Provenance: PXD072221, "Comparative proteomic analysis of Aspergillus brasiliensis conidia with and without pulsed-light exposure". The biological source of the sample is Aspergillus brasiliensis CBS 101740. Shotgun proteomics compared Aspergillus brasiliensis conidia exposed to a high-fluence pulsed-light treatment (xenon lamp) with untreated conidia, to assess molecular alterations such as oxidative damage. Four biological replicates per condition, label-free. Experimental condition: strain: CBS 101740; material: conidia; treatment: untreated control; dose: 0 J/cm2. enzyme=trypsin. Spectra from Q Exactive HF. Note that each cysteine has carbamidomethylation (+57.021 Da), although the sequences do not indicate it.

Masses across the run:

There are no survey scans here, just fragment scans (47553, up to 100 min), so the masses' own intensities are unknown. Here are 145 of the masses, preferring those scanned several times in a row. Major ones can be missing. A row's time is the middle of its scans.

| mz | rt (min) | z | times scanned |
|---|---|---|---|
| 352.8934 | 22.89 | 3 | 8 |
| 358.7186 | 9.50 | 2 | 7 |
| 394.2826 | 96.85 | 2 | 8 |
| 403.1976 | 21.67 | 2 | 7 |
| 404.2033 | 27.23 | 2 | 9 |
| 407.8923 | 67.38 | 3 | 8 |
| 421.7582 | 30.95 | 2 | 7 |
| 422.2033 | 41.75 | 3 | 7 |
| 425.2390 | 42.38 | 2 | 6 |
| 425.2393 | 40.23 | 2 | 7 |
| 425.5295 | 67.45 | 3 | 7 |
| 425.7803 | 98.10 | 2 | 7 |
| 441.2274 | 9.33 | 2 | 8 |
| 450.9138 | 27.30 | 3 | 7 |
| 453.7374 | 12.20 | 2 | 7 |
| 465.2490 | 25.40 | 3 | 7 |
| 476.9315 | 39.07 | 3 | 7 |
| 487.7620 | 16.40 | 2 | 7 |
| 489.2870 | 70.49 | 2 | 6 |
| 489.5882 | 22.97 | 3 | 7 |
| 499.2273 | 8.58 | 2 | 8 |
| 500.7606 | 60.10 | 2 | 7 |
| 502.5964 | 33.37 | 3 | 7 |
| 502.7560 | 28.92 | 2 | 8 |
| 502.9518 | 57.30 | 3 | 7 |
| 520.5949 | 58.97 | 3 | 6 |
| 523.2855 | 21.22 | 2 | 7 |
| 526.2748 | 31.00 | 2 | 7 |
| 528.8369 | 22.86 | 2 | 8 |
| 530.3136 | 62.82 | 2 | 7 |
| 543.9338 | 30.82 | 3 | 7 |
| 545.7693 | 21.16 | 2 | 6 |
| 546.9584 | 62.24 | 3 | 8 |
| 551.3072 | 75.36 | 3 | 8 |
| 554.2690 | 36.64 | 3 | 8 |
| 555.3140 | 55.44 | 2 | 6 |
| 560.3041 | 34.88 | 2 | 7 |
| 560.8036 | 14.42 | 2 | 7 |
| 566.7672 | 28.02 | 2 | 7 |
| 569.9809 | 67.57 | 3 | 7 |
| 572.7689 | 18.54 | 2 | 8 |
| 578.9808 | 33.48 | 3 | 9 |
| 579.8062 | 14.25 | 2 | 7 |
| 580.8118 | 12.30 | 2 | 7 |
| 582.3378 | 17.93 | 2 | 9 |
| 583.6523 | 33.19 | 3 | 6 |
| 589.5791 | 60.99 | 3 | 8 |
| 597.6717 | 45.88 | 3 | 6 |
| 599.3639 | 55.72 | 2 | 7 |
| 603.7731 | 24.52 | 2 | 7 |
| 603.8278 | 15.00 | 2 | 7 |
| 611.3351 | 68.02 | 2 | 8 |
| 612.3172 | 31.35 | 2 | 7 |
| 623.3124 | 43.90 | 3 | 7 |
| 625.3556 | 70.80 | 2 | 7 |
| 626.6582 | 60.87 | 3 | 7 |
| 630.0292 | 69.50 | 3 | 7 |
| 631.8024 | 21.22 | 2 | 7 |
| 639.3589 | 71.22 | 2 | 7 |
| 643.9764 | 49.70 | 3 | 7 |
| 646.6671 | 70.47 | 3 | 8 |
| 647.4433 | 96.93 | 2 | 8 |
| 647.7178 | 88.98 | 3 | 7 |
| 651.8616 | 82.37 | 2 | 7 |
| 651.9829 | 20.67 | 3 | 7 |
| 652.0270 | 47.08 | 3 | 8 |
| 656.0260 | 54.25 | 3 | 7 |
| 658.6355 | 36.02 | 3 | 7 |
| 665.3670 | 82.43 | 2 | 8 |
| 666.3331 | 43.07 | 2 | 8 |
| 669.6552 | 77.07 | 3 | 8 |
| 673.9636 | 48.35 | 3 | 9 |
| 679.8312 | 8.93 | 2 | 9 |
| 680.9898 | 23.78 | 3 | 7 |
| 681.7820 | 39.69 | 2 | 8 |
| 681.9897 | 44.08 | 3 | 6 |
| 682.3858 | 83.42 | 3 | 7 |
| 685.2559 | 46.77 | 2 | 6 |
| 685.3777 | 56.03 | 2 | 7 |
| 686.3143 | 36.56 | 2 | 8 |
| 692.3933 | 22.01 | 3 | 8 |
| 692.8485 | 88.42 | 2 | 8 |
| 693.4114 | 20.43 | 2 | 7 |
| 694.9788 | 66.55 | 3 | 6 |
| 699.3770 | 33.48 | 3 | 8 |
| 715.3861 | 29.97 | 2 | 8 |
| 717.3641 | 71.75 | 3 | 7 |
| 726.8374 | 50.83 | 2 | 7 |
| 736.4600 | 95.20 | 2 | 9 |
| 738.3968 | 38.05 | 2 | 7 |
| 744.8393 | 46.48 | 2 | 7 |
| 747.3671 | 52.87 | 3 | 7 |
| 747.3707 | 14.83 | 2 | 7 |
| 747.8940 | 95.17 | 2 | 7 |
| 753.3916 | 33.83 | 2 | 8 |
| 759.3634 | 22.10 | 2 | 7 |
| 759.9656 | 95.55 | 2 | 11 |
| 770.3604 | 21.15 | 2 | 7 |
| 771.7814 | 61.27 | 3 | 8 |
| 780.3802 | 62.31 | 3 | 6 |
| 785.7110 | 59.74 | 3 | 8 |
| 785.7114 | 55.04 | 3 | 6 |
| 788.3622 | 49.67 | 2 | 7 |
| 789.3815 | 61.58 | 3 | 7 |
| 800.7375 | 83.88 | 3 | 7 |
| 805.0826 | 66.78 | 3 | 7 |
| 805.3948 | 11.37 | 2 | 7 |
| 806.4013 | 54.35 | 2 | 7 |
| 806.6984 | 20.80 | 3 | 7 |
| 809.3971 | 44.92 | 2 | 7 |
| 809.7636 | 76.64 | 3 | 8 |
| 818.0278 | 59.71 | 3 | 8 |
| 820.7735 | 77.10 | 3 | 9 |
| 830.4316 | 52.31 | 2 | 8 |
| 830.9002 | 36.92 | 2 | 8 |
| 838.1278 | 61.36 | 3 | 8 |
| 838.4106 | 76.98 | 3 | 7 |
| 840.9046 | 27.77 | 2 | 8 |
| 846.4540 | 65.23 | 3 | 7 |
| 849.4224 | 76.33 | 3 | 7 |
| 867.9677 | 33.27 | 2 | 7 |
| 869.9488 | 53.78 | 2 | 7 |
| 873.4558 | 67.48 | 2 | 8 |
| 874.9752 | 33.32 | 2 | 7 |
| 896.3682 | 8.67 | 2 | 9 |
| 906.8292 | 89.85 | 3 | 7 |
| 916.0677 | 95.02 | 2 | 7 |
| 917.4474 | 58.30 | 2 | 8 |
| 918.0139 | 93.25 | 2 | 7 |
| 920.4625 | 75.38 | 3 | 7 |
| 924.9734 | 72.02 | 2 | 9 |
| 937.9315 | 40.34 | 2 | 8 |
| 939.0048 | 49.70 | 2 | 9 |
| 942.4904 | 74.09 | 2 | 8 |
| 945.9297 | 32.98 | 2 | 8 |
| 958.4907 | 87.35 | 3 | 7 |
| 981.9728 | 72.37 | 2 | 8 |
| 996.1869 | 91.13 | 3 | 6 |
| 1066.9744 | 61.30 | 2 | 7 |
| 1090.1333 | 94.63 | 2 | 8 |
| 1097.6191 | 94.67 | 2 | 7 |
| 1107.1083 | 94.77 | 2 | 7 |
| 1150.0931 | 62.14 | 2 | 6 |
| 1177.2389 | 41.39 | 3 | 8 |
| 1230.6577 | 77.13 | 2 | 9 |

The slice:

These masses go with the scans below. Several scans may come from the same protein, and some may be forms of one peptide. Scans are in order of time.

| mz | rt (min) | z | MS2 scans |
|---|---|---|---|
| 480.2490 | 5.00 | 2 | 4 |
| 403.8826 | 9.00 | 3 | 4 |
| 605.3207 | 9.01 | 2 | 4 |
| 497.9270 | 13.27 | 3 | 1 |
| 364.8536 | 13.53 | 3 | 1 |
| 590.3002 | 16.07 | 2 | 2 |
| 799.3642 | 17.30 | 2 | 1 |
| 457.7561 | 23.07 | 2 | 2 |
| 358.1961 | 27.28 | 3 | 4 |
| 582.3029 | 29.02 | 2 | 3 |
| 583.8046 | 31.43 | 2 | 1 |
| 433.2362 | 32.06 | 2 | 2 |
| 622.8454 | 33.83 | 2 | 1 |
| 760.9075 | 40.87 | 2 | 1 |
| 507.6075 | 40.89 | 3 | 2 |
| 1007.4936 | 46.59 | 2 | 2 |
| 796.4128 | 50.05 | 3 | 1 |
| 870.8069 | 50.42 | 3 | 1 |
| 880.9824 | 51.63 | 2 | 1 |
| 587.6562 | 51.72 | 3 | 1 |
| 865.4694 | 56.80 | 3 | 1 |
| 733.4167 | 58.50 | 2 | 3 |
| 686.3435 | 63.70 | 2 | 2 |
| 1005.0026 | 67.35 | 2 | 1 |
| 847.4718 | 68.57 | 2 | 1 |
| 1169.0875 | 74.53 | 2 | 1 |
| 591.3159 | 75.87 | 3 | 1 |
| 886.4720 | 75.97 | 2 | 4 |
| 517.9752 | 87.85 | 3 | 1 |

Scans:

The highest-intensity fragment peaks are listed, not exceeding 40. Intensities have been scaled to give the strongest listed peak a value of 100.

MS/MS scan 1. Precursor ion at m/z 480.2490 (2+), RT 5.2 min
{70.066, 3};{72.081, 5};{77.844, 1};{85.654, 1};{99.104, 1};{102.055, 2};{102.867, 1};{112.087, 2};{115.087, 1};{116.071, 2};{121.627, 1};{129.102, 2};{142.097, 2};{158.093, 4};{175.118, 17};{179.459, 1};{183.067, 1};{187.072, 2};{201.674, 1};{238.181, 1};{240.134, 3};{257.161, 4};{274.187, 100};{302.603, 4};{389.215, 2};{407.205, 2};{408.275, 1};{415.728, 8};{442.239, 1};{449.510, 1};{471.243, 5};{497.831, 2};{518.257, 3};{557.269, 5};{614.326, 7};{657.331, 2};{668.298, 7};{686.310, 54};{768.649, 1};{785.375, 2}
Assignment: EGVREDVR
Estimated confidence: confident
Protein: Translation initiation factor 5A-like N-terminal domain-containing protein (ASPBRDRAFT_29489, A0A1L9ULJ6)
Fragment assignments: 72.081: immonium V; 102.055: a1; 112.087: immonium R-17; 158.093: y1-17; 175.118: y1; 187.072: b2; 257.161: y2-17; 274.187: y2; 389.215: y3; 415.728: y7(2+); 442.239: b4; 471.243: precursor-18(2+); 518.257: y4; 657.331: y5-17; 668.298: b6-18; 686.310: b6; 785.375: b7

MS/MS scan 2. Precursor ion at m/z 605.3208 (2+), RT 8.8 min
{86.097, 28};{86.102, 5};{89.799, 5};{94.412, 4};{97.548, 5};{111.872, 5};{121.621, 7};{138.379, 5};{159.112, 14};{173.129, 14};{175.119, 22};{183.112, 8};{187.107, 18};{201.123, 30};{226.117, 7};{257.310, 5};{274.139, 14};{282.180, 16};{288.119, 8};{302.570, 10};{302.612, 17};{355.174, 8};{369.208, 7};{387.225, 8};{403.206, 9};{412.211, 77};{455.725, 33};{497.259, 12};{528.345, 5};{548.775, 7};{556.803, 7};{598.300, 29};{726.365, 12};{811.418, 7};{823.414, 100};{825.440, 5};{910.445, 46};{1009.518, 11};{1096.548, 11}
Assignment: ISVSPQTGQHR
Estimated confidence: confident
Protein: Translation initiation factor 5A-like N-terminal domain-containing protein (ASPBRDRAFT_29489, A0A1L9ULJ6)
Fragment assignments: 86.097: immonium L/I; 159.112: int SV-28; 173.129: a2; 175.119: y1; 183.112: b2-18; 187.107: int SV; 201.123: b2; 226.117: int PQ; 274.139: int SVS; 282.180: b3-18; 355.174: y6-17(2+); 369.208: b4-18; 387.225: b4; 403.206: y7-18(2+); 412.211: y7(2+); 455.725: y8(2+); 497.259: y4; 548.775: y10(2+); 598.300: y5; 726.365: y6; 823.414: y7; 910.445: y8; 1009.518: y9; 1096.548: y10

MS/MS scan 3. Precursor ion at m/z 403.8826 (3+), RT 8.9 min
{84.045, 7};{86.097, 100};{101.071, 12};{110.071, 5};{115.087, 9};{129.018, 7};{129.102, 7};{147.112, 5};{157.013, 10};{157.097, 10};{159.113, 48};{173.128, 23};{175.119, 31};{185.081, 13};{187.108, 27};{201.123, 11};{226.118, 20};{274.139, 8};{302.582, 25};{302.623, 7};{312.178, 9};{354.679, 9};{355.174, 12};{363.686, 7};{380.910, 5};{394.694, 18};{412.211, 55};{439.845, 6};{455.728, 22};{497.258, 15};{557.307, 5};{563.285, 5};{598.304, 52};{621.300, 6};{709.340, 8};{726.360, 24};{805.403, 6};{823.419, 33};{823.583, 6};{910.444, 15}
Same neutral mass as scan 2, at another charge and at about the same time. Shared peaks include scan 2's y1, y4, y5, y6, y7, y7(2+), y8 and y8(2+).
Assignment: ISVSPQTGQHR
Estimated confidence: confident
Protein: Translation initiation factor 5A-like N-terminal domain-containing protein (ASPBRDRAFT_29489, A0A1L9ULJ6)
Fragment assignments: 84.045: immonium Q-17; 86.097: immonium L/I; 101.071: immonium Q; 110.071: immonium H; 159.113: int SV-28; 173.128: a2; 175.119: y1; 187.108: int SV; 201.123: b2; 226.118: int PQ; 274.139: int SVS; 312.178: y2; 354.679: y6-18(2+); 355.174: y6-17(2+); 363.686: y6(2+); 412.211: y7(2+); 455.728: y8(2+); 497.258: y4; 598.304: y5; 709.340: y6-17; 726.360: y6; 805.403: y7-18; 823.419: y7; 910.444: y8

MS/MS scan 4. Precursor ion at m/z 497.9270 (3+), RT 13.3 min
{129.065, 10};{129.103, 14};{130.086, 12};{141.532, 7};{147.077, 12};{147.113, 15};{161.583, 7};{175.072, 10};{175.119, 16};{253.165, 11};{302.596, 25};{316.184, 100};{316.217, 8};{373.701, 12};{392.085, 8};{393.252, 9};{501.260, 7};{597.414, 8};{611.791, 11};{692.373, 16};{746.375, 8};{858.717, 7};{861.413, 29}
Assignment: IREAFEDGRGSVR
Estimated confidence: fairly confident
Protein: Translation initiation factor 5A-like N-terminal domain-containing protein (ASPBRDRAFT_29489, A0A1L9ULJ6)
Fragment assignments: 175.119: y1; 253.165: b2-17; 316.184: y6(2+); 373.701: b6(2+); 611.791: y11(2+); 746.375: b6; 861.413: b7

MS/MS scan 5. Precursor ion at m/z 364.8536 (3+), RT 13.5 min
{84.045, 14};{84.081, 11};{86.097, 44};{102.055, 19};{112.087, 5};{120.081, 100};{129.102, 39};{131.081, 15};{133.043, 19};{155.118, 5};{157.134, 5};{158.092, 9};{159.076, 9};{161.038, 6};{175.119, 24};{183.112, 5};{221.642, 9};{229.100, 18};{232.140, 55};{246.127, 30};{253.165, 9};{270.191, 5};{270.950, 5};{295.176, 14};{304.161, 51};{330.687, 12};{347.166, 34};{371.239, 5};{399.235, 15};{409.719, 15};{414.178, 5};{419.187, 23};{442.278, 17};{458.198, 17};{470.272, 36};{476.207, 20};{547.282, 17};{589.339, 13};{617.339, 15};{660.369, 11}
Assignment: IREAFEDGR
Estimated confidence: confident
Protein: Translation initiation factor 5A-like N-terminal domain-containing protein (ASPBRDRAFT_29489, A0A1L9ULJ6)
Fragment assignments: 84.045: immonium E-18; 86.097: immonium L/I; 102.055: immonium E; 112.087: immonium R-17; 120.081: immonium F; 158.092: y1-17; 175.119: y1; 232.140: y2; 253.165: b2-17; 270.191: b2; 347.166: y3; 371.239: a3; 399.235: b3; 442.278: a4; 458.198: y4-18; 470.272: b4; 476.207: y4; 617.339: b5

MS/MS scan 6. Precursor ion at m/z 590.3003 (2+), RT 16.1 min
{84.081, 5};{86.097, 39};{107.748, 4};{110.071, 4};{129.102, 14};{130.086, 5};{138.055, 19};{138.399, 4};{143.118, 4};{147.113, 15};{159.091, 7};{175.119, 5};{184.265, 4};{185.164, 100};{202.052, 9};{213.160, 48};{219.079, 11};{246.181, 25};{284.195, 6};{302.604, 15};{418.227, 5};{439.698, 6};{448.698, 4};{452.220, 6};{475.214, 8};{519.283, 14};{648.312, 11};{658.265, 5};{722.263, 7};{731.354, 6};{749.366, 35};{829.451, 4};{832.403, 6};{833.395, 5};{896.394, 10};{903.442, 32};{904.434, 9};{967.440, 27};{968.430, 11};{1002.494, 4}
Assignment: LVAM[+15.9949]TETGDVK
Estimated confidence: confident
Protein: Translation initiation factor 5A-like N-terminal domain-containing protein (ASPBRDRAFT_29489, A0A1L9ULJ6)
Fragment assignments: 84.081: immonium K-17; 86.097: immonium L/I; 129.102: y1-18; 130.086: y1-17; 147.113: y1; 185.164: a2; 213.160: b2; 219.079: int AM[+15.9949]; 246.181: y2; 284.195: b3; 418.227: y4; 439.698: y8-18(2+); 448.698: y8(2+); 475.214: y9-18(2+); 519.283: y5; 648.312: y6; 731.354: y7-18; 749.366: y7; 832.403: y8-64; 896.394: y8; 903.442: y9-64; 967.440: y9

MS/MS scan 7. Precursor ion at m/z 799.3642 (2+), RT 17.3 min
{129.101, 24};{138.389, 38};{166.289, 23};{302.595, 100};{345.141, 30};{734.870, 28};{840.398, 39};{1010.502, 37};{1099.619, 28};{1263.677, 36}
Assignment: NETNEGLDDNHALR
Estimated confidence: tentative
Protein: Short-chain dehydrogenases/reductase (ASPBRDRAFT_197581, A0A1L9UDW8), if the peptide is right
Fragment assignments: 345.141: b3; 840.398: y7; 1010.502: y9

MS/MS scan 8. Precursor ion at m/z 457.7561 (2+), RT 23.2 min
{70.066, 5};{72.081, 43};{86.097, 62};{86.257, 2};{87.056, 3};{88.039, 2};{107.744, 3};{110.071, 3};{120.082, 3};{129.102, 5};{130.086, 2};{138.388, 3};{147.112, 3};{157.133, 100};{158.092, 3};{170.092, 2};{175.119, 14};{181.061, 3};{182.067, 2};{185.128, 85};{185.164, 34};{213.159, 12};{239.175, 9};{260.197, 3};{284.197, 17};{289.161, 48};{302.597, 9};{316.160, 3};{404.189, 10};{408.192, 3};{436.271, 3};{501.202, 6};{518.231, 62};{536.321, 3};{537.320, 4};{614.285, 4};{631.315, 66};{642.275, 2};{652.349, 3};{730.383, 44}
Assignment: ALVINDGGR
Estimated confidence: confident
Protein: Translation initiation factor 5A-like N-terminal domain-containing protein (ASPBRDRAFT_29489, A0A1L9ULJ6)
Fragment assignments: 72.081: immonium V; 86.097: immonium L/I; 87.056: immonium N; 88.039: immonium D; 157.133: a2; 158.092: y1-17; 175.119: y1; 185.128: b2; 185.164: int LV-28; 213.159: int LV; 284.197: b3; 289.161: y3; 316.160: y6(2+); 404.189: y4; 501.202: y5-17; 518.231: y5; 614.285: y6-17; 631.315: y6; 730.383: y7

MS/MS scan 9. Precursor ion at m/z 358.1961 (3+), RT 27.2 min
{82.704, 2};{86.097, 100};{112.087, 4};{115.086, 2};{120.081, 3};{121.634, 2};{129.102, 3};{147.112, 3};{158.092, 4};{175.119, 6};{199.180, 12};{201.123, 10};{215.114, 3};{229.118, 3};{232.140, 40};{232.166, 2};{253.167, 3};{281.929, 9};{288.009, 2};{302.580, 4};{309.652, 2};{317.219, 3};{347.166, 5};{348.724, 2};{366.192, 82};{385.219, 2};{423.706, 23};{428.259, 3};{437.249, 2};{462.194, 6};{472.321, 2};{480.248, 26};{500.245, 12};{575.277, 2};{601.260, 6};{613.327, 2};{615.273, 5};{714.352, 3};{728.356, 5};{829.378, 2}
Assignment: ILDLRDDGR
Estimated confidence: confident
Protein: Translation initiation factor 5A-like N-terminal domain-containing protein (ASPBRDRAFT_29489, A0A1L9ULJ6)
Fragment assignments: 86.097: immonium L/I; 112.087: immonium R-17; 158.092: y1-17; 175.119: y1; 199.180: a2; 201.123: int LD-28; 215.114: y2-17; 229.118: int LD; 232.140: y2; 309.652: y5(2+); 347.166: y3; 366.192: y6(2+); 385.219: int DLR; 423.706: y7(2+); 462.194: y4; 480.248: y8(2+); 500.245: int DLRD; 714.352: y6-17; 829.378: y7-17

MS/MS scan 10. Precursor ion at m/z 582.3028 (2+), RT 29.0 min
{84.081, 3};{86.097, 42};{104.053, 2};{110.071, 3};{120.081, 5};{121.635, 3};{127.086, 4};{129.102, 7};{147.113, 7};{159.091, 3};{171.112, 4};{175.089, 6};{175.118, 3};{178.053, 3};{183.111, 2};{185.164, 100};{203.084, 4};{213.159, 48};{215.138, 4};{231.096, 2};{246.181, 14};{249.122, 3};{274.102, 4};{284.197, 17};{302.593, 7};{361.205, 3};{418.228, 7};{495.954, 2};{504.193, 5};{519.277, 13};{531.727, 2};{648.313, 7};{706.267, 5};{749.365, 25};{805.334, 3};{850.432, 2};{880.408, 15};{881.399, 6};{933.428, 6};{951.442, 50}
Compared with scan 6, this peptide measures about 15.99 Da lighter. Recurring here: scan 6's b2, b3, y1, y2, y4, y5, y6 and y7. Shifted by that mass: that scan's y8 to 880.408, y9 to 951.442.
Assignment: LVAMTETGDVK
Estimated confidence: confident
Protein: Translation initiation factor 5A-like N-terminal domain-containing protein (ASPBRDRAFT_29489, A0A1L9ULJ6)
Fragment assignments: 84.081: immonium K-17; 86.097: immonium L/I; 104.053: immonium M; 129.102: y1-18; 147.113: y1; 171.112: int VA; 175.089: int AM-28; 185.164: a2; 203.084: int AM; 213.159: b2; 231.096: int TE; 246.181: y2; 274.102: int TGD; 284.197: b3; 361.205: y3; 418.228: y4; 519.277: y5; 648.313: y6; 749.365: y7; 880.408: y8; 933.428: y9-18; 951.442: y9

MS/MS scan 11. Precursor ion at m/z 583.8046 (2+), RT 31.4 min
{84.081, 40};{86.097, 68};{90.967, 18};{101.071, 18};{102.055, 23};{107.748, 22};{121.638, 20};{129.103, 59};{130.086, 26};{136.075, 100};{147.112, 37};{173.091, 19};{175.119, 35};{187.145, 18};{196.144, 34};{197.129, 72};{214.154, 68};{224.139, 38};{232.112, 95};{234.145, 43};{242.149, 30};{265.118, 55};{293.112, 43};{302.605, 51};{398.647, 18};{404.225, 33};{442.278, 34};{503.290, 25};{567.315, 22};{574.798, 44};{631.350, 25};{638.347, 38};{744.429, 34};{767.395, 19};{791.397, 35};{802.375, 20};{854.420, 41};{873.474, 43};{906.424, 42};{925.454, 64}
Assignment: QLASEAYGLSK
Estimated confidence: confident
Protein: Glucose-methanol-choline oxidoreductase N-terminal domain-containing protein (ASPBRDRAFT_167240, A0A1L9V1V1)
Fragment assignments: 84.081: immonium K-17; 86.097: immonium L/I; 101.071: a1; 102.055: immonium E; 129.103: y1-18; 130.086: y1-17; 136.075: immonium Y; 147.112: y1; 214.154: a2; 224.139: b2-18; 234.145: y2; 242.149: b2; 567.315: y5; 574.798: precursor-18(2+); 638.347: y6; 767.395: y7; 802.375: b8-18; 854.420: y8; 925.454: y9
Probable co-eluting peptide: YEELQVTAGR, 2+, precursor 583.30. Ions: 175.119: y1; 293.112: b2; 404.225: y4; 503.290: y5; 631.350: y6; 744.429: y7; 873.474: y8

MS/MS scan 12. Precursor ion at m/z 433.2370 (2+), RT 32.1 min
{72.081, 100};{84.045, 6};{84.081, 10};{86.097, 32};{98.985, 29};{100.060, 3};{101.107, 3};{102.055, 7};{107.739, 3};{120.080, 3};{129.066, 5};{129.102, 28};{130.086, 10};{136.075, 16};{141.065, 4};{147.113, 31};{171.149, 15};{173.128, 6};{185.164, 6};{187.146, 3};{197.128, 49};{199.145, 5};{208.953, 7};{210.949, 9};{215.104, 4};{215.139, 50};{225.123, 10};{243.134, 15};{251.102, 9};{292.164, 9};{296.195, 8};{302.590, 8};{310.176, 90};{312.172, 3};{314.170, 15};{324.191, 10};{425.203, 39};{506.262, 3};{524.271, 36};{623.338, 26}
Assignment: ELVVDYK
Estimated confidence: confident
Protein: Translation initiation factor 5A-like N-terminal domain-containing protein (ASPBRDRAFT_29489, A0A1L9ULJ6)
Fragment assignments: 72.081: immonium V; 84.045: immonium E-18; 84.081: immonium K-17; 86.097: immonium L/I; 101.107: immonium K; 102.055: a1; 129.102: y1-18; 130.086: y1-17; 136.075: immonium Y; 147.113: y1; 171.149: int VV-28; 199.145: int VV; 215.104: int VD; 215.139: a2; 225.123: b2-18; 243.134: b2; 292.164: y2-18; 310.176: y2; 312.172: y5(2+); 314.170: int VVD; 324.191: b3-18; 425.203: y3; 506.262: y4-18; 524.271: y4; 623.338: y5

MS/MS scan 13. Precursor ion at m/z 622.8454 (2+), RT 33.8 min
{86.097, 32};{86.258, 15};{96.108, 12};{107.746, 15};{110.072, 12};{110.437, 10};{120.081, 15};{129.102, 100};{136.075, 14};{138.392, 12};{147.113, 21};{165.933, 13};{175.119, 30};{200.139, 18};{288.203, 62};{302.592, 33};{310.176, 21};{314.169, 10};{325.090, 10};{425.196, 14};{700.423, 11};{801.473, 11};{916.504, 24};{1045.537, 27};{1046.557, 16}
Assignment: AKEDTAIIDLR
Estimated confidence: confident
Protein: PX domain-containing protein (ASPBRDRAFT_115446, A0A1L9UY80)
Fragment assignments: 86.097: immonium L/I; 175.119: y1; 200.139: b2; 288.203: y2; 700.423: y6; 801.473: y7; 916.504: y8; 1045.537: y9

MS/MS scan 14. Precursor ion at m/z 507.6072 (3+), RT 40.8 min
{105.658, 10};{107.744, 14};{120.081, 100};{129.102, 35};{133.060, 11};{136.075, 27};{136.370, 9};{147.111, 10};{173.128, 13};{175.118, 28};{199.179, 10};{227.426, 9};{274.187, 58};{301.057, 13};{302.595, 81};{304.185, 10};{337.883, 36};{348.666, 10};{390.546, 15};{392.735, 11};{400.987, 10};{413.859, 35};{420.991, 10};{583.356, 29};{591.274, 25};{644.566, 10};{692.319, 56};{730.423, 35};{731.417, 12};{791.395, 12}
Assignment: KGVAINFVTSDDVR
Estimated confidence: fairly confident
Protein: ATP-dependent RNA helicase FAL1 (ASPBRDRAFT_71910, A0A1L9UW26)
Fragment assignments: 120.081: immonium F; 175.118: y1; 274.187: y2; 583.356: b6; 591.274: y5; 692.319: y6; 730.423: b7; 791.395: y7

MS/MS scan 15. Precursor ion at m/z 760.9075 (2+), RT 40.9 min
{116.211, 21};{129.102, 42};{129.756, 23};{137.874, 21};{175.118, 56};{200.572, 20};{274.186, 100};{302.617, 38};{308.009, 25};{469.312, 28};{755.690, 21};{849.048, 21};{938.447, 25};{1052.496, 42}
Assignment: KGVAINFVTSDDVR
Estimated confidence: fairly confident
Protein: ATP-dependent RNA helicase FAL1 (ASPBRDRAFT_71910, A0A1L9UW26)
Fragment assignments: 175.118: y1; 274.186: y2; 469.312: b5; 938.447: y8; 1052.496: y9

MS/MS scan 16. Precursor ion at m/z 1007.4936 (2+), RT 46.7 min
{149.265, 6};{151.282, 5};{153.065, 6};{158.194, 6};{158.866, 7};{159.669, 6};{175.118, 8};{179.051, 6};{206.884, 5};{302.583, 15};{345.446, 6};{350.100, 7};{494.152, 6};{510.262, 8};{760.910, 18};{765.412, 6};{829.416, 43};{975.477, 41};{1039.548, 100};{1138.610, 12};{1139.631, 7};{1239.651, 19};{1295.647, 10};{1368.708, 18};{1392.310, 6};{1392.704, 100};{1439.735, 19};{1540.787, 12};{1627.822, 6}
Assignment: AGGNSSTAETVPIPCHFIR
Estimated confidence: confident
Protein: Translation initiation factor 5A-like N-terminal domain-containing protein (ASPBRDRAFT_29489, A0A1L9ULJ6)
Fragment assignments: 175.118: y1; 829.416: y6; 1039.548: y8; 1138.610: y9; 1239.651: y10; 1368.708: y11; 1439.735: y12; 1540.787: y13; 1627.822: y14

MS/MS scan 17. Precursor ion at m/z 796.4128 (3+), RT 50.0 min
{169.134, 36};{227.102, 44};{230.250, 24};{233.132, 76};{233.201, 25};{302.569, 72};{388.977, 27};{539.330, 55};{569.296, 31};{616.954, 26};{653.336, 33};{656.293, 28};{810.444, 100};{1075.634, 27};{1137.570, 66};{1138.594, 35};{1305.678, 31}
Assignment: SAGGAASATAPAPAPAPETPGPDVLGR at M+1
Estimated confidence: tentative
Protein: PX domain-containing protein (ASPBRDRAFT_115446, A0A1L9UY80), if the peptide is right
Fragment assignments: 569.296: y11(2+); 653.336: y13(2+); 656.293: b9-18; 810.444: y8; 1137.570: y11; 1305.678: y13

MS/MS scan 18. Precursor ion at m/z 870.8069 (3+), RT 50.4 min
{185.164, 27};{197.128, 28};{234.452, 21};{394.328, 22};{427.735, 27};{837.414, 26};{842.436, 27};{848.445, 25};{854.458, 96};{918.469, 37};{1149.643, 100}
Assignment: LVAM[+15.9949]TETGDVKQGLPVVPQGHLFR at M+2
Estimated confidence: tentative
Protein: Translation initiation factor 5A-like N-terminal domain-containing protein (ASPBRDRAFT_29489, A0A1L9ULJ6), if the peptide is right
Fragment assignments: 185.164: a2; 197.128: int PV; 427.735: y7(2+); 854.458: y7; 1149.643: y10

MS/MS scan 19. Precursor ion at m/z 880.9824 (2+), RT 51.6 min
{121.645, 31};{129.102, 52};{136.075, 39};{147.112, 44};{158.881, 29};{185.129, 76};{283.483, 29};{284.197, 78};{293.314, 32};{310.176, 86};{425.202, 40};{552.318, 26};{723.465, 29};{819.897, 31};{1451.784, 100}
Against scan 12, the neutral mass is about 895.49 Da heavier. Shared peaks include that scan's y1, y2 and y3.
Assignment: ALVINDGGRELVVDYK
Estimated confidence: fairly confident
Protein: Translation initiation factor 5A-like N-terminal domain-containing protein (ASPBRDRAFT_29489, A0A1L9ULJ6)
Fragment assignments: 129.102: y1-18; 136.075: immonium Y; 147.112: y1; 185.129: b2; 284.197: b3; 310.176: y2; 425.202: y3; 1451.784: b14

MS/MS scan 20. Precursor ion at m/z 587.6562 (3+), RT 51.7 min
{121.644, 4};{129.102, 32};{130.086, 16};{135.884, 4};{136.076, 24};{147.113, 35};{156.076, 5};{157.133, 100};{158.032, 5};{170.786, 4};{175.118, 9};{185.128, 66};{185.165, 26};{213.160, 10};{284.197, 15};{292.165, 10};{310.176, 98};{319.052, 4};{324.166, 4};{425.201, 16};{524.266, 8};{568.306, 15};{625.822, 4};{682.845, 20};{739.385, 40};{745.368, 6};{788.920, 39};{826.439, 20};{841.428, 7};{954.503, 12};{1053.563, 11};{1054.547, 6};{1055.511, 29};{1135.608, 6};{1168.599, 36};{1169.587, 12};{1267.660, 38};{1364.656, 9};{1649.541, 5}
Same neutral mass as scan 19, in a different charge state and at about the same time. Recurring here: scan 19's b2, b3, y1, y2 and y3.
Assignment: ALVINDGGRELVVDYK
Estimated confidence: confident
Protein: Translation initiation factor 5A-like N-terminal domain-containing protein (ASPBRDRAFT_29489, A0A1L9ULJ6)
Fragment assignments: 129.102: y1-18; 130.086: y1-17; 136.076: immonium Y; 147.113: y1; 157.133: a2; 185.128: b2; 185.165: int LV-28; 213.160: int LV; 284.197: b3; 292.165: y2-18; 310.176: y2; 425.201: y3; 524.266: y4; 568.306: y10(2+); 625.822: y11(2+); 682.845: y12(2+); 739.385: y13(2+); 788.920: y14(2+); 1135.608: y10

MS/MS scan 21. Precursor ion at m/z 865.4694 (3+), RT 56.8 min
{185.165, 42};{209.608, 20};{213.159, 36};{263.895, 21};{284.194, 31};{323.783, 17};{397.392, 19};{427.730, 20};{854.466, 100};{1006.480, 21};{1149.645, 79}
Assignment: LVAMTETGDVKQGLPVVPQGHLFR at M+2
Estimated confidence: tentative
Other candidates: LVAMTETGDVKQ[+0.9840]GLPVVPQGHLFR at M+1 - doubtful
Either deamidation, or the instrument picked a heavier isotope.
Protein: Translation initiation factor 5A-like N-terminal domain-containing protein (ASPBRDRAFT_29489, A0A1L9ULJ6), if the peptide is right
Fragment assignments (top candidate): 185.165: a2; 213.159: b2; 284.194: b3; 427.730: y7(2+); 854.466: y7; 1149.645: y10

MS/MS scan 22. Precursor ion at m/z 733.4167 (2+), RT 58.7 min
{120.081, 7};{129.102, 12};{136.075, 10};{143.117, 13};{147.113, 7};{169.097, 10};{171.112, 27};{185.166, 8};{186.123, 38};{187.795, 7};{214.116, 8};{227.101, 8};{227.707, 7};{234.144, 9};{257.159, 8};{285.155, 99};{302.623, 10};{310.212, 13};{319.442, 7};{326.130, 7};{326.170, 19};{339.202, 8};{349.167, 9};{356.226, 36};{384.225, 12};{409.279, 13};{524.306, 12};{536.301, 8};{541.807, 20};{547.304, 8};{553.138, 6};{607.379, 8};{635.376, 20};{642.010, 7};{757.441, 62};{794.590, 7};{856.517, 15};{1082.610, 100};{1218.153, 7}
Assignment: VANVPEVPLVVDSK
Estimated confidence: confident
Protein: Large ribosomal subunit protein uL4 (ASPBRDRAFT_45745, A0A1L9UCZ0)
Fragment assignments: 129.102: y1-18; 143.117: a2; 147.113: y1; 171.112: b2; 186.123: int NV-28; 214.116: int NV; 227.101: int PE; 234.144: y2; 257.159: a3; 285.155: b3; 310.212: int VPL; 326.170: int VPE; 349.167: y3; 356.226: a4; 384.225: b4; 409.279: int VPLV; 524.306: int PLVVD; 541.807: y10(2+); 547.304: y5; 635.376: int PEVPLV; 757.441: y7; 856.517: y8; 1082.610: y10

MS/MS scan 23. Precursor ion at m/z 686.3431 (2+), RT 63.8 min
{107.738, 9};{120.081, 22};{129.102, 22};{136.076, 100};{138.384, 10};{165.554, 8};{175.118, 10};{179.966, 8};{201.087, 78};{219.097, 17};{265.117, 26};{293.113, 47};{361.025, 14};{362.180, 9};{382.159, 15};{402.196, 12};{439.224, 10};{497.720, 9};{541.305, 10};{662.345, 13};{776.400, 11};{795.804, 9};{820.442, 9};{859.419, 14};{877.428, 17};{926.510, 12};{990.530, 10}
Assignment: ASKDFLNTLYEA
Estimated confidence: confident
Protein: Large ribosomal subunit protein uL4 (ASPBRDRAFT_45745, A0A1L9UCZ0)
Fragment assignments: 120.081: immonium F; 136.076: immonium Y; 201.087: y2-18; 219.097: y2; 265.117: int YE-28; 293.113: int YE; 382.159: y3; 402.196: b4; 439.224: b8(2+); 662.345: b6; 776.400: b7; 859.419: b8-18; 877.428: b8; 990.530: b9

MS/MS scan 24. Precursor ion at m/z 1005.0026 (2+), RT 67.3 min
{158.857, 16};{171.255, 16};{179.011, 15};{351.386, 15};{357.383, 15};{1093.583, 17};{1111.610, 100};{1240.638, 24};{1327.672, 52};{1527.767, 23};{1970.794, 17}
Assignment: YNGFSLSEPSPTVAAAIER
Estimated confidence: tentative
Protein: PX domain-containing protein (ASPBRDRAFT_115446, A0A1L9UY80), if the peptide is right
Fragment assignments: 1093.583: y11-18; 1111.610: y11; 1240.638: y12; 1327.672: y13

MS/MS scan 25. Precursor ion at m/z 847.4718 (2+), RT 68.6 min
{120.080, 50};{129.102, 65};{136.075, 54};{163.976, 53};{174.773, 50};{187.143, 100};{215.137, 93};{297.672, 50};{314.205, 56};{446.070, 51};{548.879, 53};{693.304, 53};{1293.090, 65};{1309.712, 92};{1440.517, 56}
Assignment: TIVATGISSGLGFETIK
Estimated confidence: tentative
Protein: Uncharacterized protein (ASPBRDRAFT_32780, A0A1L9UBI7), if the peptide is right
Fragment assignments: 120.080: immonium F; 129.102: y1-18; 187.143: a2; 215.137: b2; 314.205: b3; 1309.712: y13

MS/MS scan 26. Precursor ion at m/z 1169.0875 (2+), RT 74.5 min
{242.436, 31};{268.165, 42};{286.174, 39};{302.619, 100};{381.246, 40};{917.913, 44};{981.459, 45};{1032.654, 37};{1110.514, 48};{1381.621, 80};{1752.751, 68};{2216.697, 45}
Assignment: VVSILAGGQEGTIEEDNFDLTK at M+2
Estimated confidence: tentative
Protein: Short-chain dehydrogenases/reductase (ASPBRDRAFT_197581, A0A1L9UDW8), if the peptide is right
Fragment assignments: 268.165: b3-18; 286.174: b3; 381.246: b4-18; 981.459: y8; 1110.514: y9; 1381.621: y12

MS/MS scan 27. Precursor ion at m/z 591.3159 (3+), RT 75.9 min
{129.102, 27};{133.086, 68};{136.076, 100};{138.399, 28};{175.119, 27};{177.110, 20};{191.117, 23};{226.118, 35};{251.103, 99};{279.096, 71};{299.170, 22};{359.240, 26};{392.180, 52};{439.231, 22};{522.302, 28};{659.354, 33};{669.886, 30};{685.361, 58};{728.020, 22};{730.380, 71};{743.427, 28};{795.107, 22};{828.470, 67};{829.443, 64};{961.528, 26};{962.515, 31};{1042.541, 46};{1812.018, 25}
Assignment: DYLLPQNVVANADLAR
Estimated confidence: confident
Protein: Large ribosomal subunit protein uL4 (ASPBRDRAFT_45745, A0A1L9UCZ0)
Fragment assignments: 136.076: immonium Y; 175.119: y1; 226.118: int PQ; 251.103: a2; 279.096: b2; 359.240: y3; 392.180: b3; 439.231: int PQNV; 659.354: y6; 730.380: b6; 829.443: y8; 1042.541: b9

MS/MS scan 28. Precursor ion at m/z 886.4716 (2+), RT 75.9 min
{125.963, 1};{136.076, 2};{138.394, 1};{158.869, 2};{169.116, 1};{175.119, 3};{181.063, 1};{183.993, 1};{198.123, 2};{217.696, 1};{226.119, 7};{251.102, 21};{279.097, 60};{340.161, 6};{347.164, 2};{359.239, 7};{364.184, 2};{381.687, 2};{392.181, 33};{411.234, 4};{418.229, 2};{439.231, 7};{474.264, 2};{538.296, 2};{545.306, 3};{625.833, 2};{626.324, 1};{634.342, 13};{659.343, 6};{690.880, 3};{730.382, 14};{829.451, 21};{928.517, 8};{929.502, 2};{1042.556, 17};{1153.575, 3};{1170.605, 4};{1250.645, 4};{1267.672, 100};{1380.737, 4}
Same neutral mass as scan 27, at another charge and at about the same time. Shared peaks include that scan's b2, b3, b6, b9, y1, y3, y6 and y8.
Assignment: DYLLPQNVVANADLAR
Estimated confidence: confident
Protein: Large ribosomal subunit protein uL4 (ASPBRDRAFT_45745, A0A1L9UCZ0)
Fragment assignments: 136.076: immonium Y; 175.119: y1; 198.123: int PQ-28; 226.119: int PQ; 251.102: a2; 279.097: b2; 340.161: int PQN; 359.239: y3; 364.184: a3; 392.181: b3; 439.231: int PQNV; 474.264: y4; 538.296: int PQNVV; 545.306: y5; 625.833: y12-17(2+); 634.342: y12(2+); 659.343: y6; 690.880: y13(2+); 730.382: b6; 829.451: y8; 928.517: y9; 1042.556: b9; 1153.575: y11-17; 1170.605: y11; 1250.645: y12-17; 1267.672: y12; 1380.737: y13

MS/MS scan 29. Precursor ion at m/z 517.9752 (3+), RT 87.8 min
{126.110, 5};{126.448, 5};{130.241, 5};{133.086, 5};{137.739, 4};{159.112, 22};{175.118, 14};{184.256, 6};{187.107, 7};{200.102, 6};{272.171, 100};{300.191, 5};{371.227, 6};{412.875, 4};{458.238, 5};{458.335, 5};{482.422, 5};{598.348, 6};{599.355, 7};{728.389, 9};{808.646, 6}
Assignment: SVLAQVLIEIVDPR
Estimated confidence: confident
Protein: Nuclear pore complex protein (ASPBRDRAFT_149704, A0A1L9UQ88)
Fragment assignments: 159.112: a2; 175.118: y1; 187.107: b2; 200.102: int AQ; 272.171: y2; 300.191: b3; 371.227: b4; 598.348: b6; 599.355: y5; 728.389: y6

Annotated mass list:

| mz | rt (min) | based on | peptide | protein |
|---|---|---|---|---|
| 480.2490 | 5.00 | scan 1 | EGVREDVR | Translation initiation factor 5A-like N-terminal domain-containing protein (A0A1L9ULJ6) |
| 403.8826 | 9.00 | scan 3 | ISVSPQTGQHR | Translation initiation factor 5A-like N-terminal domain-containing protein (A0A1L9ULJ6) |
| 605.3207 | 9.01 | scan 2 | ISVSPQTGQHR | Translation initiation factor 5A-like N-terminal domain-containing protein (A0A1L9ULJ6) |
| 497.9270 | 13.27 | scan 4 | IREAFEDGRGSVR | Translation initiation factor 5A-like N-terminal domain-containing protein (A0A1L9ULJ6) |
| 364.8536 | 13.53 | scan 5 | IREAFEDGR | Translation initiation factor 5A-like N-terminal domain-containing protein (A0A1L9ULJ6) |
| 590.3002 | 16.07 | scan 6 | LVAM[+15.9949]TETGDVK | Translation initiation factor 5A-like N-terminal domain-containing protein (A0A1L9ULJ6) |
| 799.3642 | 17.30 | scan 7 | NETNEGLDDNHALR (uncertain) | Short-chain dehydrogenases/reductase (A0A1L9UDW8), if the peptide is right |
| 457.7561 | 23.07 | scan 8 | ALVINDGGR | Translation initiation factor 5A-like N-terminal domain-containing protein (A0A1L9ULJ6) |
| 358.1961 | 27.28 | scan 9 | ILDLRDDGR | Translation initiation factor 5A-like N-terminal domain-containing protein (A0A1L9ULJ6) |
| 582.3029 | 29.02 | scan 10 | LVAMTETGDVK | Translation initiation factor 5A-like N-terminal domain-containing protein (A0A1L9ULJ6) |
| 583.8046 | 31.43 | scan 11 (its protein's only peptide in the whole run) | QLASEAYGLSK | Glucose-methanol-choline oxidoreductase N-terminal domain-containing protein (A0A1L9V1V1) (rests on one peptide) |
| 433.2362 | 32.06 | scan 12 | ELVVDYK | Translation initiation factor 5A-like N-terminal domain-containing protein (A0A1L9ULJ6) |
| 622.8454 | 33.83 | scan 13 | AKEDTAIIDLR | PX domain-containing protein (A0A1L9UY80) |
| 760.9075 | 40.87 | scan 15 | KGVAINFVTSDDVR | ATP-dependent RNA helicase FAL1 (A0A1L9UW26) |
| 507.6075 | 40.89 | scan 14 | KGVAINFVTSDDVR | ATP-dependent RNA helicase FAL1 (A0A1L9UW26) |
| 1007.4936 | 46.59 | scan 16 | AGGNSSTAETVPIPCHFIR | Translation initiation factor 5A-like N-terminal domain-containing protein (A0A1L9ULJ6) |
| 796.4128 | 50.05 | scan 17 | SAGGAASATAPAPAPAPETPGPDVLGR at M+1 (uncertain) | PX domain-containing protein (A0A1L9UY80), if the peptide is right |
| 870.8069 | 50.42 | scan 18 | LVAM[+15.9949]TETGDVKQGLPVVPQGHLFR at M+2 (uncertain) | Translation initiation factor 5A-like N-terminal domain-containing protein (A0A1L9ULJ6), if the peptide is right |
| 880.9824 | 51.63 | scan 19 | ALVINDGGRELVVDYK | Translation initiation factor 5A-like N-terminal domain-containing protein (A0A1L9ULJ6) |
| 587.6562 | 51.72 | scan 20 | ALVINDGGRELVVDYK | Translation initiation factor 5A-like N-terminal domain-containing protein (A0A1L9ULJ6) |
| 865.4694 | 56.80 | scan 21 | LVAMTETGDVKQGLPVVPQGHLFR at M+2 (uncertain) | Translation initiation factor 5A-like N-terminal domain-containing protein (A0A1L9ULJ6), if the peptide is right |
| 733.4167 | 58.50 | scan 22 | VANVPEVPLVVDSK | Large ribosomal subunit protein uL4 (A0A1L9UCZ0) |
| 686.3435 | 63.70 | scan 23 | ASKDFLNTLYEA | Large ribosomal subunit protein uL4 (A0A1L9UCZ0) |
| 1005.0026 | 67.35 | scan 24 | YNGFSLSEPSPTVAAAIER (uncertain) | PX domain-containing protein (A0A1L9UY80), if the peptide is right |
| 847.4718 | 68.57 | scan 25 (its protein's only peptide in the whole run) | TIVATGISSGLGFETIK (uncertain) | Uncharacterized protein (A0A1L9UBI7), if the peptide is right (rests on one peptide) |
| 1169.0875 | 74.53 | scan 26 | VVSILAGGQEGTIEEDNFDLTK at M+2 (uncertain) | Short-chain dehydrogenases/reductase (A0A1L9UDW8), if the peptide is right |
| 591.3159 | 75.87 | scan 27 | DYLLPQNVVANADLAR | Large ribosomal subunit protein uL4 (A0A1L9UCZ0) |
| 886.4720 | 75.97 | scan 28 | DYLLPQNVVANADLAR | Large ribosomal subunit protein uL4 (A0A1L9UCZ0) |
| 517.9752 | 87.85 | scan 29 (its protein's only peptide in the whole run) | SVLAQVLIEIVDPR | Nuclear pore complex protein (A0A1L9UQ88) (rests on one peptide) |

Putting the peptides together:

- Scans 1, 2, 3, 4, 5, 6, 8, 9, 10, 12, 16, 19 and 20: 10 peptides of Translation initiation factor 5A-like N-terminal domain-containing protein (ASPBRDRAFT_29489, A0A1L9ULJ6). These scans cover residues 371-378, 384-402, 419-429, 469-488 and 503-531 of its 538 residues. Scans 18 and 21 may belong here too.
- Scans 22, 23, 27 and 28: 3 peptides of Large ribosomal subunit protein uL4 (ASPBRDRAFT_45745, A0A1L9UCZ0). These scans cover residues 101-114, 239-254 and 319-330 of its 330 residues.